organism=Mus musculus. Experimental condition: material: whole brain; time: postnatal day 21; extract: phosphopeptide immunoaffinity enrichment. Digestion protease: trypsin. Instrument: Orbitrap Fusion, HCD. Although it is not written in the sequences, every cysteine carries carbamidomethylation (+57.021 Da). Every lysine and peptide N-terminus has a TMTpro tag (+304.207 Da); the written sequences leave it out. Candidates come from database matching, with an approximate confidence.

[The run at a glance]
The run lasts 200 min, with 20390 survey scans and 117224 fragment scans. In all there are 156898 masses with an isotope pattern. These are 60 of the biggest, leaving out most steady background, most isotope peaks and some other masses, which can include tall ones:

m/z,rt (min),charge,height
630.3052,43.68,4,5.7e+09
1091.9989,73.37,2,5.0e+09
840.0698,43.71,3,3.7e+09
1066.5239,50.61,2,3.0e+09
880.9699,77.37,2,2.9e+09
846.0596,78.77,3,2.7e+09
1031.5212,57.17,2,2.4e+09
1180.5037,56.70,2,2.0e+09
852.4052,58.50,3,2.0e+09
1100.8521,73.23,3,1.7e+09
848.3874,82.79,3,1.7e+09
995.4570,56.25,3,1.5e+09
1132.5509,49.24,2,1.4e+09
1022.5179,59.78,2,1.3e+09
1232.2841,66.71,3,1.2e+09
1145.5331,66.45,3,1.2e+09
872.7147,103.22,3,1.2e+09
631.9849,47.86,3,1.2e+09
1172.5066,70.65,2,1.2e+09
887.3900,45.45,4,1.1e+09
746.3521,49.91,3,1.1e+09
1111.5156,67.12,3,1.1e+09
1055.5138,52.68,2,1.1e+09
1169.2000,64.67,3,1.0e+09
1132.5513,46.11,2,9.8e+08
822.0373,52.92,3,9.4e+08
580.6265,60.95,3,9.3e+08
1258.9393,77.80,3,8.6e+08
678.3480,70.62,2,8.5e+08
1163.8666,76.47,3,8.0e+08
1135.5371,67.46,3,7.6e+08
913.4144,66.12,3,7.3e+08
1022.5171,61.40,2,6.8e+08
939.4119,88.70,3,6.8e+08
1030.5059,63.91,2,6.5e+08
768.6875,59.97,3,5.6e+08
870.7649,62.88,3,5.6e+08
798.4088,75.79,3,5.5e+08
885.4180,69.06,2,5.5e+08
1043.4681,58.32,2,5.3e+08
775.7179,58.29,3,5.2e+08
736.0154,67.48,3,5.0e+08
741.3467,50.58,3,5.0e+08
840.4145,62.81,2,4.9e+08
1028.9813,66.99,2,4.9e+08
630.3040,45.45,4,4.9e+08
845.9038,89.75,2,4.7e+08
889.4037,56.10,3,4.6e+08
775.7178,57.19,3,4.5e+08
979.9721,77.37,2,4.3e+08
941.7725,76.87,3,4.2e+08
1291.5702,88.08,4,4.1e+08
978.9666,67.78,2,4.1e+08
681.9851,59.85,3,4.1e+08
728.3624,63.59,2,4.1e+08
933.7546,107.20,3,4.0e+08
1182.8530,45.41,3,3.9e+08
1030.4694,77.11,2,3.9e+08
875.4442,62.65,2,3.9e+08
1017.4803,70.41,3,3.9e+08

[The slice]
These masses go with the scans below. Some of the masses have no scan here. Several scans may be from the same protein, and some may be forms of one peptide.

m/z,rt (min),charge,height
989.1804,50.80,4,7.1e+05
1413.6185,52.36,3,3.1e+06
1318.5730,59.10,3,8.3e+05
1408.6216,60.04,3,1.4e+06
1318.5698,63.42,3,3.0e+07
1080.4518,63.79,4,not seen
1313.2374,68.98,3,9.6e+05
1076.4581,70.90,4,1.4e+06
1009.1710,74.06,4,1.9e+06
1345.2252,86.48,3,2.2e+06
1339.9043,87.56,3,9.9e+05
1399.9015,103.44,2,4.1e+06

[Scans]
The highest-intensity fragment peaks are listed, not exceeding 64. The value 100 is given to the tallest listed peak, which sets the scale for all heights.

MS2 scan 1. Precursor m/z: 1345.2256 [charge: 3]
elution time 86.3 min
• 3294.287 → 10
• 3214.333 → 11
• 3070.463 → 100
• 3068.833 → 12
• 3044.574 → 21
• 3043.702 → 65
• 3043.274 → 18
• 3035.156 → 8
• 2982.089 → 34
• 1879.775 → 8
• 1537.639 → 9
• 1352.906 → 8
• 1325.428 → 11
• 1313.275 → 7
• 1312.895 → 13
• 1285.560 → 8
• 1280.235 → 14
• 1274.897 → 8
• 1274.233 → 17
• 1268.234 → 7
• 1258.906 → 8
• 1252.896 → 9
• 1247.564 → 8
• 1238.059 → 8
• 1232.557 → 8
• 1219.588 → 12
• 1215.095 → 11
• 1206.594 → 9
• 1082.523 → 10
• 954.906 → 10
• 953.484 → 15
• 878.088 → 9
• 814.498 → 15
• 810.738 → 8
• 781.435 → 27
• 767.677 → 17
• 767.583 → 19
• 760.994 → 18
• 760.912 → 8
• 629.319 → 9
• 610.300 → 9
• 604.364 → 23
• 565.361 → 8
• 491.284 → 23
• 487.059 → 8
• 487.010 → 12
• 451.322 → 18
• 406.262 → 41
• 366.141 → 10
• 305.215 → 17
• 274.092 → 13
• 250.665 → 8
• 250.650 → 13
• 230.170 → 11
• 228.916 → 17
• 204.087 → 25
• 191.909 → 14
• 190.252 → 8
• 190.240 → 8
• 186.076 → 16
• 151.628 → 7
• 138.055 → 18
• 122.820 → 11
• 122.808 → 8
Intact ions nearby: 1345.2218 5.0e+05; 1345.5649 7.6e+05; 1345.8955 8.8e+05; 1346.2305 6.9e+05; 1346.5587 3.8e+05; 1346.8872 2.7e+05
First choice: TPTPLM[Oxidation]ANDS[Phospho]TETS[Phospho]EAGEEEEDHEGDSENK
How sure: outside chance, 30%
Runners-up: TPTPLM[Oxidation]ANDS[Phospho]T[Phospho]ETSEAGEEEEDHEGDSENK (outside chance, 15%); TPTPLM[Oxidation]ANDS[Phospho]TET[Phospho]SEAGEEEEDHEGDSENK (outside chance, 15%); TPTPLM[Oxidation]ANDST[Phospho]ETS[Phospho]EAGEEEEDHEGDSENK (outside chance, 10%)
The peaks do not settle the modification site.
Source protein: Synaptic vesicle membrane protein VAT-1 homolog-like (Vat1l, Q80TB8), if the peptide is right
Labelled peaks (top candidate): 451.322 [y1] | 565.361 [y2] | 781.435 [y4] | 953.484 [y6] | 1082.523 [y7] | 1219.588 [y8] | 610.300 [y8^2] | 406.262 [b1] | 604.364 [b3] | 814.498 [b5] | 305.215 [tag ion]

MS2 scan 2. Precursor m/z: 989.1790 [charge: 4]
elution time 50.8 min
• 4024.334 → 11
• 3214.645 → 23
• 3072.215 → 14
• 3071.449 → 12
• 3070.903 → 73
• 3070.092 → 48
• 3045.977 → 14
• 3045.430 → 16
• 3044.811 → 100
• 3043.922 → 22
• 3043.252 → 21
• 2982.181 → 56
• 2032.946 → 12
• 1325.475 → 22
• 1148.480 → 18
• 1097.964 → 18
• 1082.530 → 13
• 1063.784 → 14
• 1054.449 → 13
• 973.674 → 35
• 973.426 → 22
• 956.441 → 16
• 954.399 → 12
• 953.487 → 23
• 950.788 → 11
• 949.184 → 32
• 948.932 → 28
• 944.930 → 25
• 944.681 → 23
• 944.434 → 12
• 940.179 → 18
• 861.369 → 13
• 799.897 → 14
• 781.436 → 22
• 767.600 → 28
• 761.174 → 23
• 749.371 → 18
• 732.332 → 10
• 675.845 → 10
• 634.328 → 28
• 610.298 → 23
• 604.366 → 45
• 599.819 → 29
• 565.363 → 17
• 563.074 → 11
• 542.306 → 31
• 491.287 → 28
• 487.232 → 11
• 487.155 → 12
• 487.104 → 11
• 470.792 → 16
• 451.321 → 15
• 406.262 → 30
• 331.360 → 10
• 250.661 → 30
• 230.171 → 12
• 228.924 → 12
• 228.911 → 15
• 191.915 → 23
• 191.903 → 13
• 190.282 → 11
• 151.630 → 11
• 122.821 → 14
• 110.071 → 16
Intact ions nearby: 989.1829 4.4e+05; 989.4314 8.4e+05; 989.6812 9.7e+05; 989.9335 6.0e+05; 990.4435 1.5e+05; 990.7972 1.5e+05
First choice: TPTPLM[Oxidation]ANDS[Phospho]TETSEAGEEEEDHEGDSENK
How sure: uncertain, 60%
Runners-up: TPTPLM[Oxidation]ANDST[Phospho]ETSEAGEEEEDHEGDSENK (outside chance, 20%)
The peaks do not settle the modification site.
Source protein: Synaptic vesicle membrane protein VAT-1 homolog-like (Vat1l, Q80TB8), if the peptide is right
Labelled peaks (top candidate): 451.321 [y1] | 565.363 [y2] | 781.436 [y4] | 953.487 [y6] | 1082.530 [y7] | 610.298 [y8^2] | 732.332 [y10^2] | 861.369 [y12^2] | 954.399 [y14^2] | 1054.449 [y16^2] | 1097.964 [y17^2] | 1148.480 [y18^2] | 406.262 [b1] | 604.366 [b3] | 110.071 [immonium H]

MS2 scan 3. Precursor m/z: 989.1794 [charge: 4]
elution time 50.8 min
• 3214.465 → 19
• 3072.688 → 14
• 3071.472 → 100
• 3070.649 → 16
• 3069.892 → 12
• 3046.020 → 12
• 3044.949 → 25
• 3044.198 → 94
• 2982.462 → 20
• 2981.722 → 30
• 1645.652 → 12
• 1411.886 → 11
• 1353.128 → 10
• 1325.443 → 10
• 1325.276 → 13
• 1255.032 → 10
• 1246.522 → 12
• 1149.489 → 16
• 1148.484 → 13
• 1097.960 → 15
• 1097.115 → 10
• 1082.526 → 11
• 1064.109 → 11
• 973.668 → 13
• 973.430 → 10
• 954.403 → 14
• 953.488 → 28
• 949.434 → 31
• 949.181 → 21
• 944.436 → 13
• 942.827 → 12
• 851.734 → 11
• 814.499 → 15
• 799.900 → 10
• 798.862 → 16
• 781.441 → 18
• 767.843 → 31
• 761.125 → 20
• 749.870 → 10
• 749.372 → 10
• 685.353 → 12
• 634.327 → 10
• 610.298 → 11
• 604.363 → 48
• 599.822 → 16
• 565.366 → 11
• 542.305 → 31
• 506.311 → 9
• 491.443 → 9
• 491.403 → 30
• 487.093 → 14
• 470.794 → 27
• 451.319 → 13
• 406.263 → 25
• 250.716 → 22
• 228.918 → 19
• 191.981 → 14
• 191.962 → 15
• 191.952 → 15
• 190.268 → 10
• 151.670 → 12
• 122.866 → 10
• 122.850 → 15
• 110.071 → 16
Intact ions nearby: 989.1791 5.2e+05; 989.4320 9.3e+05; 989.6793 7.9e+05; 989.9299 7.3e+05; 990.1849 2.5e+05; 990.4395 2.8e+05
First choice: TPTPLM[Oxidation]ANDS[Phospho]TETSEAGEEEEDHEGDSENK
How sure: favoured, 65%
Runners-up: TPTPLM[Oxidation]ANDST[Phospho]ETSEAGEEEEDHEGDSENK (outside chance, 20%)
The peaks do not settle the modification site.
Source protein: Synaptic vesicle membrane protein VAT-1 homolog-like (Vat1l, Q80TB8)
Labelled peaks (top candidate): 451.319 [y1] | 565.366 [y2] | 781.441 [y4] | 953.488 [y6] | 1082.526 [y7] | 610.298 [y8^2] | 954.403 [y14^2] | 1097.960 [y17^2] | 1148.484 [y18^2] | 406.263 [b1] | 604.363 [b3] | 814.499 [b5] | 1255.032 [y20-NH3^2] | 110.071 [immonium H]

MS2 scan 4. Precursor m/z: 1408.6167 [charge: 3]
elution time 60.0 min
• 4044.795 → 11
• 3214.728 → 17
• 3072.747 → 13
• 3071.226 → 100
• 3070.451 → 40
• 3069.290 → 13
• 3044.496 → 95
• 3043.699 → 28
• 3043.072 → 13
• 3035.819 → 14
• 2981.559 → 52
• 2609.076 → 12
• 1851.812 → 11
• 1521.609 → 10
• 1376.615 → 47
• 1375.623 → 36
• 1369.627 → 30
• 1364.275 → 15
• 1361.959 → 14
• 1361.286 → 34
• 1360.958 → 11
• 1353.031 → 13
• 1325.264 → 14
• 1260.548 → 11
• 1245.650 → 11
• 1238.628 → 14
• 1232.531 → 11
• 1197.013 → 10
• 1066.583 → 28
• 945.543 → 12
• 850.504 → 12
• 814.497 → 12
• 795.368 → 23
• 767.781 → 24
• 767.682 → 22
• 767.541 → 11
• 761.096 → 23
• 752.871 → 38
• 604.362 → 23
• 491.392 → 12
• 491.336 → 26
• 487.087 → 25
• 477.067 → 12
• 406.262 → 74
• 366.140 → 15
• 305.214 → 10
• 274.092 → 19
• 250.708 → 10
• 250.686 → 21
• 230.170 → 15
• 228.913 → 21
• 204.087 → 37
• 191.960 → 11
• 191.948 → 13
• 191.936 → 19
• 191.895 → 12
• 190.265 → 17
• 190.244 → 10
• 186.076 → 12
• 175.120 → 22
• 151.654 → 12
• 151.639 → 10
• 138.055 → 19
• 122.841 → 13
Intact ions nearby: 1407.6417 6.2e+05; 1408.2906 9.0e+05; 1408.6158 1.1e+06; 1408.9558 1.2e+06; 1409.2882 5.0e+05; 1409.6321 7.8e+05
First choice: TPTPLMANDS[Phospho]TETSEAGEEEEDHEGDSENKER at M+1
How sure: uncertain, 50%
Runners-up: TPTPLMANDSTETS[Phospho]EAGEEEEDHEGDSENKER at M+1 (outside chance, 20%); TPTPLMANDST[Phospho]ETSEAGEEEEDHEGDSENKER at M+1 (outside chance, 15%); TPTPLMANDSTET[Phospho]SEAGEEEEDHEGDSENKER at M+1 (outside chance, 5%)
The peaks do not settle the modification site.
Source protein: Synaptic vesicle membrane protein VAT-1 homolog-like (Vat1l, Q80TB8)
Labelled peaks (top candidate): 175.120 [y1] | 850.504 [y4] | 1066.583 [y6] | 1238.628 [y8] | 752.871 [y10^2] | 1197.013 [y18^2] | 406.262 [b1] | 604.362 [b3] | 814.497 [b5] | 945.543 [b6] | 1245.650 [b9] | 1521.609 [b25^2] | 1375.623 [p-H3PO4^3] | 305.214 [tag ion]

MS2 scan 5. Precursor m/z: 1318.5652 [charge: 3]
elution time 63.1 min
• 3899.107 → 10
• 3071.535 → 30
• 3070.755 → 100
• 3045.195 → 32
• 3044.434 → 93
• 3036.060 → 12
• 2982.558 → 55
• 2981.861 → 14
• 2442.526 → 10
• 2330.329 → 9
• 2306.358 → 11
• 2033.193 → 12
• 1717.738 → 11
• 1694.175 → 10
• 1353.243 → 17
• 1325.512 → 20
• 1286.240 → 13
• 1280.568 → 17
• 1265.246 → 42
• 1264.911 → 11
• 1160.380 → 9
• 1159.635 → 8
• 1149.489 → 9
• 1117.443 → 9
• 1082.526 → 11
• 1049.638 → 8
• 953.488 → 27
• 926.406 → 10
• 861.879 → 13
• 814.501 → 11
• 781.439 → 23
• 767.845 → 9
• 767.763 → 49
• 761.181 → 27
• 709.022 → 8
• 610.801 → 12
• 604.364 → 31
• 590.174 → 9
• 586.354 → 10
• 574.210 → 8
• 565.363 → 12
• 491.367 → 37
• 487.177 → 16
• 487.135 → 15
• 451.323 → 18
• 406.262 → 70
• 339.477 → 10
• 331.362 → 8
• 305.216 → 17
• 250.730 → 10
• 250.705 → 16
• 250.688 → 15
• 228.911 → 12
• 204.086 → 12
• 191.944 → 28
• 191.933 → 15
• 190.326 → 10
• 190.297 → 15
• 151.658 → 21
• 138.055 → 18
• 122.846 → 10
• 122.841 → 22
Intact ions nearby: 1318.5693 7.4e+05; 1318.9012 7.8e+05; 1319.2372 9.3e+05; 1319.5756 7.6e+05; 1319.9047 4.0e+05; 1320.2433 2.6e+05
First choice: TPTPLM[Oxidation]ANDS[Phospho]TETSEAGEEEEDHEGDSENK
How sure: uncertain, 45%
Runners-up: TPTPLM[Oxidation]ANDSTETS[Phospho]EAGEEEEDHEGDSENK (outside chance, 20%); TPTPLM[Oxidation]ANDST[Phospho]ETSEAGEEEEDHEGDSENK (outside chance, 15%); TPTPLM[Oxidation]ANDSTET[Phospho]SEAGEEEEDHEGDSENK (outside chance, 10%)
The peaks do not settle the modification site.
Source protein: Synaptic vesicle membrane protein VAT-1 homolog-like (Vat1l, Q80TB8)
Labelled peaks (top candidate): 451.323 [y1] | 565.363 [y2] | 781.439 [y4] | 953.488 [y6] | 1082.526 [y7] | 406.262 [b1] | 604.364 [b3] | 814.501 [b5] | 586.354 [b3-H2O] | 305.216 [tag ion]

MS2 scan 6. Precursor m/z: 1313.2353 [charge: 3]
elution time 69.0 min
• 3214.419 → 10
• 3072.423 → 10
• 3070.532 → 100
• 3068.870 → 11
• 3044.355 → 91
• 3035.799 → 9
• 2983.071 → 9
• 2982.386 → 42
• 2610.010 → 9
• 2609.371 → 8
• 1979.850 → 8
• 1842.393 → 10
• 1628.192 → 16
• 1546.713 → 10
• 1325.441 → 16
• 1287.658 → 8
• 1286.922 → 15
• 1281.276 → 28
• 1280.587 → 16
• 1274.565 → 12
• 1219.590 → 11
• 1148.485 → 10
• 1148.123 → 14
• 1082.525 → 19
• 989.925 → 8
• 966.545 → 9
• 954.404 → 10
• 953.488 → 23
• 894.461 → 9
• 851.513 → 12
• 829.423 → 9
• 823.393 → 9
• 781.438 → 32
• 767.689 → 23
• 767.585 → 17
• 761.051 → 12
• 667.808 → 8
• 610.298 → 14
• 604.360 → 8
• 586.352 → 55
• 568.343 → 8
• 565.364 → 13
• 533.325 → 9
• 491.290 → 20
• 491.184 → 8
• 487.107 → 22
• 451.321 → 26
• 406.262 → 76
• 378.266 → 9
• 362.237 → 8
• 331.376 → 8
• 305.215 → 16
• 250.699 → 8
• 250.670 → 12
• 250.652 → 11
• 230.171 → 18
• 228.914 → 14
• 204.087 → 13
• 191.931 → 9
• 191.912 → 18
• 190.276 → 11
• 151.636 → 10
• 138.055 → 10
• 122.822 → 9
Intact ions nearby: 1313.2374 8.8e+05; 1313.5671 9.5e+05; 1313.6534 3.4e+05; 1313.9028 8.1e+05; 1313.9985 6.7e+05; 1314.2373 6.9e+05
First choice: TPT[Phospho]PLMANDSTETSEAGEEEEDHEGDSENK
How sure: favoured, 75%
Runners-up: TPTPLMANDS[Phospho]TETSEAGEEEEDHEGDSENK (outside chance, 10%)
The peaks do not settle the modification site.
Source protein: Synaptic vesicle membrane protein VAT-1 homolog-like (Vat1l, Q80TB8)
Labelled peaks (top candidate): 451.321 [y1] | 565.364 [y2] | 781.438 [y4] | 953.488 [y6] | 1082.525 [y7] | 1219.590 [y8] | 610.298 [y8^2] | 667.808 [y9^2] | 954.404 [y14^2] | 989.925 [y15^2] | 1148.485 [y18^2] | 406.262 [b1] | 894.461 [b5] | 586.352 [b3-H3PO4] | 378.266 [a1] | 1280.587 [p-H3PO4^3] | 305.215 [tag ion]

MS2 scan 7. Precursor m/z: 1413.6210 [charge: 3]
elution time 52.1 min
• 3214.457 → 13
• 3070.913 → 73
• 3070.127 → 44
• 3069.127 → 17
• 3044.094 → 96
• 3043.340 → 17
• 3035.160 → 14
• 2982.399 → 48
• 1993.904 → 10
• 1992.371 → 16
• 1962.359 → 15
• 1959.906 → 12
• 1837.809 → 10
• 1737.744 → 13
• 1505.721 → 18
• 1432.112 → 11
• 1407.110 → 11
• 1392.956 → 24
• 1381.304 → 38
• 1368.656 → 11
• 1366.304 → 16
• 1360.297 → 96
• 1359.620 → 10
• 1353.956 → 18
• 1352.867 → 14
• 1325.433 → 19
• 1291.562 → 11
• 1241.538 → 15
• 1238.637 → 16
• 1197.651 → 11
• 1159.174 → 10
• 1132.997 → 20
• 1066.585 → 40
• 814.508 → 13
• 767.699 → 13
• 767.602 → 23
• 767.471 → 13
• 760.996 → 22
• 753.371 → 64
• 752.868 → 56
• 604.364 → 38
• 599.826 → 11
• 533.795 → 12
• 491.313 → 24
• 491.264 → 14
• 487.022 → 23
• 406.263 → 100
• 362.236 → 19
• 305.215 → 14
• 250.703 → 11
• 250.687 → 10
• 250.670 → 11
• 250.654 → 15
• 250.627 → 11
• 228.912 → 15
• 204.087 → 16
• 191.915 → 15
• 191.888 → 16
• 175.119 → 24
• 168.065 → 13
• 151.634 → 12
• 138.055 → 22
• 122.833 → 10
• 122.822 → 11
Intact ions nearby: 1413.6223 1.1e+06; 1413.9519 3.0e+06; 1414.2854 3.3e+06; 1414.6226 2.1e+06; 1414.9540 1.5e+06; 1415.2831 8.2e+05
First choice: TPTPLM[Oxidation]ANDS[Phospho]TETSEAGEEEEDHEGDSENKER
How sure: uncertain, 40%
Runners-up: TPTPLM[Oxidation]ANDST[Phospho]ETSEAGEEEEDHEGDSENKER (outside chance, 10%); TPTPLM[Oxidation]ANDSTETS[Phospho]EAGEEEEDHEGDSENKER (outside chance, 5%)
The peaks do not settle the modification site.
Source protein: Synaptic vesicle membrane protein VAT-1 homolog-like (Vat1l, Q80TB8), if the peptide is right
Labelled peaks (top candidate): 175.119 [y1] | 1066.585 [y6] | 533.795 [y6^2] | 1238.637 [y8] | 752.868 [y10^2] | 406.263 [b1] | 604.364 [b3] | 814.508 [b5] | 1197.651 [b9-CH4SO] | 305.215 [tag ion] | 753.371 [y10^2 M+1]

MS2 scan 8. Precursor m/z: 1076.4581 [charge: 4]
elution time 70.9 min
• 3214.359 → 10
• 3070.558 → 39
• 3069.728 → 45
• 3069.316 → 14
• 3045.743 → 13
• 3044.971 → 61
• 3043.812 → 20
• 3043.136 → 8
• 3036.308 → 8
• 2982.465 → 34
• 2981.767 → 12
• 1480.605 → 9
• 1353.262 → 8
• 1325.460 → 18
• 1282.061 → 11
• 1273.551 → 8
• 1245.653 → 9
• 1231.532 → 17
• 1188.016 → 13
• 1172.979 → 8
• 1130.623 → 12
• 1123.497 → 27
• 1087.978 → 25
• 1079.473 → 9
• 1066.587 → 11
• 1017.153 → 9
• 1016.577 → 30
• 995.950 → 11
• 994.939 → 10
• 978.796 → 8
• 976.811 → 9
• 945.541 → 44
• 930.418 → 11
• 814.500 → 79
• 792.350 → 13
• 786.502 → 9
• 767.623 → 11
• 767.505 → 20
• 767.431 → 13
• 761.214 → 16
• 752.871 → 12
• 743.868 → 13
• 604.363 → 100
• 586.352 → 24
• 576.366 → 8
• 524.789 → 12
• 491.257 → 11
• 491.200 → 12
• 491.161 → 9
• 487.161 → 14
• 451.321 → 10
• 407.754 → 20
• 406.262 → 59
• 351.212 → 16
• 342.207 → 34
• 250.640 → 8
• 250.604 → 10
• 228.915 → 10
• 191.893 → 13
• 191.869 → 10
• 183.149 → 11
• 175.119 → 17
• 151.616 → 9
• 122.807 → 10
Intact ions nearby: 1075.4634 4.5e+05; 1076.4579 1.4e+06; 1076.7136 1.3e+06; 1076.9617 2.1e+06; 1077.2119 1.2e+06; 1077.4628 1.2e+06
First choice: TPTPLMANDS[Phospho]TETSEAGEEEEDHEGDS[Phospho]ENKER
How sure: favoured, 65%
Runners-up: TPTPLMANDST[Phospho]ETSEAGEEEEDHEGDS[Phospho]ENKER (outside chance, 25%); TPTPLMANDSTET[Phospho]SEAGEEEEDHEGDS[Phospho]ENKER (outside chance, 5%)
The peaks do not settle the modification site.
Source protein: Synaptic vesicle membrane protein VAT-1 homolog-like (Vat1l, Q80TB8)
Labelled peaks (top candidate): 175.119 [y1] | 406.262 [b1] | 604.363 [b3] | 814.500 [b5] | 945.541 [b6] | 1016.577 [b7] | 1130.623 [b8] | 1245.653 [b9] | 524.789 [y6-H3PO4^2] | 743.868 [y10-H3PO4^2] | 930.418 [y13-H3PO4^2] | 994.939 [y14-H3PO4^2] | 1087.978 [y16-H3PO4^2] | 1123.497 [y17-H3PO4^2] | 1188.016 [y18-H3PO4^2] | 1231.532 [y19-H3PO4^2] | 1282.061 [y20-H3PO4^2] | 1480.605 [y23-H3PO4^2] | 586.352 [b3-H2O] | 576.366 [a3] | 786.502 [a5]

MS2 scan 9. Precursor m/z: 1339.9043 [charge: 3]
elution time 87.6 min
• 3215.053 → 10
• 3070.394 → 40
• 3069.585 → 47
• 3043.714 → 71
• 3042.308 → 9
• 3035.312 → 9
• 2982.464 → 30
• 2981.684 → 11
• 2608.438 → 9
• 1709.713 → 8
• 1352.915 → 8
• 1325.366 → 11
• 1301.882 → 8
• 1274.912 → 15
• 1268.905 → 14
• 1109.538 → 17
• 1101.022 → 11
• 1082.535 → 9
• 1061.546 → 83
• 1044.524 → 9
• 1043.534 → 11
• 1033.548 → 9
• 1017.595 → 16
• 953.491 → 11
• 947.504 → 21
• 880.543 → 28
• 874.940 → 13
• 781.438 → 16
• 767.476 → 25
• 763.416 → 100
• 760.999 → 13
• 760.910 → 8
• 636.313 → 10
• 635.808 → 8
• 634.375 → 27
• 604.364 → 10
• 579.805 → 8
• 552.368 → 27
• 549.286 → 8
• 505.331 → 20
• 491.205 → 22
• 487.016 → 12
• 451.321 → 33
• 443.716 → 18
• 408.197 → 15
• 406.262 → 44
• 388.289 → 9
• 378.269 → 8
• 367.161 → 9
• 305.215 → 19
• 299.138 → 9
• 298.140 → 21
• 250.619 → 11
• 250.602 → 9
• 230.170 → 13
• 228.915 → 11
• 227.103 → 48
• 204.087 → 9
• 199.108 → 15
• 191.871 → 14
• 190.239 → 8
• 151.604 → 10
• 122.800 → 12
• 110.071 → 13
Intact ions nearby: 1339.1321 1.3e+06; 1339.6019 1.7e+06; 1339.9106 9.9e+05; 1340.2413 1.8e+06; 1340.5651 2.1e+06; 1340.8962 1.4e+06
First choice: TPTPLMANDS[Phospho]TETS[Phospho]EAGEEEEDHEGDSENK
How sure: outside chance, 20%
Runners-up: TPTPLMANDS[Phospho]T[Phospho]ETSEAGEEEEDHEGDSENK (outside chance, 10%); TPTPLMANDS[Phospho]TET[Phospho]SEAGEEEEDHEGDSENK (outside chance, 10%); TPTPLMANDST[Phospho]ETS[Phospho]EAGEEEEDHEGDSENK (outside chance, 5%)
The peaks do not settle the modification site.
Source protein: Synaptic vesicle membrane protein VAT-1 homolog-like (Vat1l, Q80TB8), if the peptide is right
Labelled peaks (top candidate): 451.321 [y1] | 781.438 [y4] | 953.491 [y6] | 1082.535 [y7] | 406.262 [b1] | 604.364 [b3] | 378.269 [a1] | 110.071 [immonium H] | 305.215 [tag ion]

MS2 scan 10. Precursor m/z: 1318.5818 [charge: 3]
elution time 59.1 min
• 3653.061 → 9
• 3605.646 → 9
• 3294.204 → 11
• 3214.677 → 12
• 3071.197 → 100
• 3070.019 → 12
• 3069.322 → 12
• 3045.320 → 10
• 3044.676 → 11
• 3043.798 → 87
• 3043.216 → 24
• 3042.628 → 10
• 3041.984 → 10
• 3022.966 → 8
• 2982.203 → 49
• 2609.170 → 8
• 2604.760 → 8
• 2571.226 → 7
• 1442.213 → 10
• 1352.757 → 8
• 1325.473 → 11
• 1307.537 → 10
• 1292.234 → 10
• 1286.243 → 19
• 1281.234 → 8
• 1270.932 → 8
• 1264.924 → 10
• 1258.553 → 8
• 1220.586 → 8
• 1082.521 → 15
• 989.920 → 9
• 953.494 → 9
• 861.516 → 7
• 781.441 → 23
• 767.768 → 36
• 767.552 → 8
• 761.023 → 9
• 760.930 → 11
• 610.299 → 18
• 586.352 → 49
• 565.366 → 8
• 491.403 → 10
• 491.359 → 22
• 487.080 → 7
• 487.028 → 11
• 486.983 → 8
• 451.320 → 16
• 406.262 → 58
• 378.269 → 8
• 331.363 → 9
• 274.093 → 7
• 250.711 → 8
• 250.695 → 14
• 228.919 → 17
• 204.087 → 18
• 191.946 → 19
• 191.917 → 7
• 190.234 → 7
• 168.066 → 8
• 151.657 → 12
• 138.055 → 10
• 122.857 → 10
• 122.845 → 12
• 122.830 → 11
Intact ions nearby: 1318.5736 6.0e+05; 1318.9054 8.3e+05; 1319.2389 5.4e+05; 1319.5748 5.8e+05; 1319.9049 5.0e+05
First choice: TPT[Phospho]PLM[Oxidation]ANDSTETSEAGEEEEDHEGDSENK
How sure: favoured, 80%
Source protein: Synaptic vesicle membrane protein VAT-1 homolog-like (Vat1l, Q80TB8), if the peptide is right
Labelled peaks: 451.320 [y1] | 565.366 [y2] | 781.441 [y4] | 953.494 [y6] | 1082.521 [y7] | 610.299 [y8^2] | 989.920 [y15^2] | 406.262 [b1] | 3043.216 [y25-NH3] | 586.352 [b3-H3PO4] | 378.269 [a1]

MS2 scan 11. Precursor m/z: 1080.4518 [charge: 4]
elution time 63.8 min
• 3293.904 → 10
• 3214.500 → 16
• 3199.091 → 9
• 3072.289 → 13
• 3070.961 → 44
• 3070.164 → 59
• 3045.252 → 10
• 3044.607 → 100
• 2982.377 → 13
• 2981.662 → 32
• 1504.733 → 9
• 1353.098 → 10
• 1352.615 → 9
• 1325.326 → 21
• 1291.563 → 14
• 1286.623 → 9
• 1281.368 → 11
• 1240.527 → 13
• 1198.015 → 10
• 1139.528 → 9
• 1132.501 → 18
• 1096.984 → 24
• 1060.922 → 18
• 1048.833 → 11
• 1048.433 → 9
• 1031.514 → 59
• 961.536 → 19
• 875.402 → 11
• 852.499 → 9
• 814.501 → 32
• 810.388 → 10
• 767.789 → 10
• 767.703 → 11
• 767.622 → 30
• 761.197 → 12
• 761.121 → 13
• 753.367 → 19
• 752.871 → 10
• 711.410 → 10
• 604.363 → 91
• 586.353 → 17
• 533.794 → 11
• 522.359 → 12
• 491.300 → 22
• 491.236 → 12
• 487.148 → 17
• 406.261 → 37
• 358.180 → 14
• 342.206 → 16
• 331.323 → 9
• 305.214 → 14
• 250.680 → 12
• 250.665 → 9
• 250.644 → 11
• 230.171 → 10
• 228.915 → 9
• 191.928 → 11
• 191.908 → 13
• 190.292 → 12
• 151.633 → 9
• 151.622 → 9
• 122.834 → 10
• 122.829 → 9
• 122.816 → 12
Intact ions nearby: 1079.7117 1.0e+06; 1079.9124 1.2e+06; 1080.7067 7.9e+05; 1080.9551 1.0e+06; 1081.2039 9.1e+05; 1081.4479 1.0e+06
First choice: TPTPLM[Oxidation]ANDS[Phospho]TET[Phospho]SEAGEEEEDHEGDSENKER
How sure: outside chance, 30%
Runners-up: TPTPLM[Oxidation]ANDS[Phospho]T[Phospho]ETSEAGEEEEDHEGDSENKER (outside chance, 25%); TPTPLM[Oxidation]ANDS[Phospho]TETS[Phospho]EAGEEEEDHEGDSENKER (outside chance, 10%); TPTPLM[Oxidation]ANDST[Phospho]ET[Phospho]SEAGEEEEDHEGDSENKER (outside chance, 10%)
The peaks do not settle the modification site.
Source protein: Synaptic vesicle membrane protein VAT-1 homolog-like (Vat1l, Q80TB8), if the peptide is right
Labelled peaks (top candidate): 533.794 [y6^2] | 1504.733 [y10] | 752.871 [y10^2] | 810.388 [y11^2] | 1096.984 [y16^2] | 1132.501 [y17^2] | 1240.527 [y19^2] | 406.261 [b1] | 604.363 [b3] | 814.501 [b5] | 961.536 [b6] | 586.353 [b3-H2O] | 358.180 [internal PLM[Oxidation]] | 305.214 [tag ion]

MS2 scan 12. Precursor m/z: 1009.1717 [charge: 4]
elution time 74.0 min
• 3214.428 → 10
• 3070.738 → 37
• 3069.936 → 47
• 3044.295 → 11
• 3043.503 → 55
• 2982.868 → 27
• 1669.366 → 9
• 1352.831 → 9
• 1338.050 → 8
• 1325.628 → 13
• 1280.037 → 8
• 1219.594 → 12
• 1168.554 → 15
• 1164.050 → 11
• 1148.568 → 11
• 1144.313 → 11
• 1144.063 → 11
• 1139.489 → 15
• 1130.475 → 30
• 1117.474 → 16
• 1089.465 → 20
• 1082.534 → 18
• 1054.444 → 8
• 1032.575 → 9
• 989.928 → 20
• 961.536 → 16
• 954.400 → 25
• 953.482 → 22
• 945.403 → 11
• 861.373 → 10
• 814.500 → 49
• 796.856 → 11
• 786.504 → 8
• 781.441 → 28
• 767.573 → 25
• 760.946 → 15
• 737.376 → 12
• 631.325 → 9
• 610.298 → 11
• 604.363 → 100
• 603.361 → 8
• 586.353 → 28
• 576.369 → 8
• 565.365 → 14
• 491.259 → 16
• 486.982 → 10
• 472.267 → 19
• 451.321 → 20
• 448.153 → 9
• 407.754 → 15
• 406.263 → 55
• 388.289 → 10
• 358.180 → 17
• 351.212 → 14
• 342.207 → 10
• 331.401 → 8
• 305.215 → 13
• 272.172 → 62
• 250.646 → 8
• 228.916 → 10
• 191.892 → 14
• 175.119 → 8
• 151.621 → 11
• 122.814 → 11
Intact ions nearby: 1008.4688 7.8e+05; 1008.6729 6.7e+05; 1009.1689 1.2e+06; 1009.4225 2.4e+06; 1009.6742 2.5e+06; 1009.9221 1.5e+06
First choice: TPTPLM[Oxidation]ANDS[Phospho]TETS[Phospho]EAGEEEEDHEGDSENK
How sure: uncertain, 45%
Runners-up: TPTPLM[Oxidation]ANDST[Phospho]ETS[Phospho]EAGEEEEDHEGDSENK (outside chance, 20%); TPTPLM[Oxidation]ANDS[Phospho]TET[Phospho]SEAGEEEEDHEGDSENK (outside chance, 15%); TPTPLM[Oxidation]ANDST[Phospho]ET[Phospho]SEAGEEEEDHEGDSENK (outside chance, 5%)
The peaks do not settle the modification site.
Source protein: Synaptic vesicle membrane protein VAT-1 homolog-like (Vat1l, Q80TB8)
Labelled peaks (top candidate): 451.321 [y1] | 565.365 [y2] | 781.441 [y4] | 953.482 [y6] | 1082.534 [y7] | 1219.594 [y8] | 610.298 [y8^2] | 796.856 [y11^2] | 861.373 [y12^2] | 954.400 [y14^2] | 989.928 [y15^2] | 1054.444 [y16^2] | 406.263 [b1] | 604.363 [b3] | 814.500 [b5] | 961.536 [b6] | 1032.575 [b7] | 945.403 [y14-H2O^2] | 1139.489 [y18-H3PO4^2] | 586.353 [b3-H2O] | 576.369 [a3] | 786.504 [a5] | 358.180 [internal PLM[Oxidation]] | 448.153 [internal M[Oxidation]AND] | 305.215 [tag ion]

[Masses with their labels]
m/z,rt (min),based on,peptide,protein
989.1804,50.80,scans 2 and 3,TPTPLM[Oxidation]ANDS[Phospho]TETSEAGEEEEDHEGDSENK (site uncertain),Vat1l
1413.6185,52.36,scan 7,TPTPLM[Oxidation]ANDS[Phospho]TETSEAGEEEEDHEGDSENKER (only a guess),"Vat1l, if the peptide is right"
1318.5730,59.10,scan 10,TPT[Phospho]PLM[Oxidation]ANDSTETSEAGEEEEDHEGDSENK (uncertain),"Vat1l, if the peptide is right"
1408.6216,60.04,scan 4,TPTPLMANDS[Phospho]TETSEAGEEEEDHEGDSENKER at M+1 (site uncertain),Vat1l
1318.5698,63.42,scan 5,TPTPLM[Oxidation]ANDS[Phospho]TETSEAGEEEEDHEGDSENK (site uncertain),Vat1l
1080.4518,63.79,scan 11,TPTPLM[Oxidation]ANDS[Phospho]TET[Phospho]SEAGEEEEDHEGDSENKER (only a guess),"Vat1l, if the peptide is right"
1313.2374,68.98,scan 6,TPT[Phospho]PLMANDSTETSEAGEEEEDHEGDSENK (site uncertain),Vat1l
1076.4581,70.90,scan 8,TPTPLMANDS[Phospho]TETSEAGEEEEDHEGDS[Phospho]ENKER (site uncertain),Vat1l
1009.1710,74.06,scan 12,TPTPLM[Oxidation]ANDS[Phospho]TETS[Phospho]EAGEEEEDHEGDSENK (site uncertain),Vat1l
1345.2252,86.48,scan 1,TPTPLM[Oxidation]ANDS[Phospho]TETS[Phospho]EAGEEEEDHEGDSENK (only a guess),"Vat1l, if the peptide is right"
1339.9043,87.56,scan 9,TPTPLMANDS[Phospho]TETS[Phospho]EAGEEEEDHEGDSENK (only a guess),"Vat1l, if the peptide is right"
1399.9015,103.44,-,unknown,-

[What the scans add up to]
- Scans 3, 4, 5, 6, 8 and 12: 2 peptides of Synaptic vesicle membrane protein VAT-1 homolog-like (Vat1l, Q80TB8). These scans cover residues 381-412 of its 417 residues. Scans 1, 2, 7, 9, 10 and 11 may belong here too.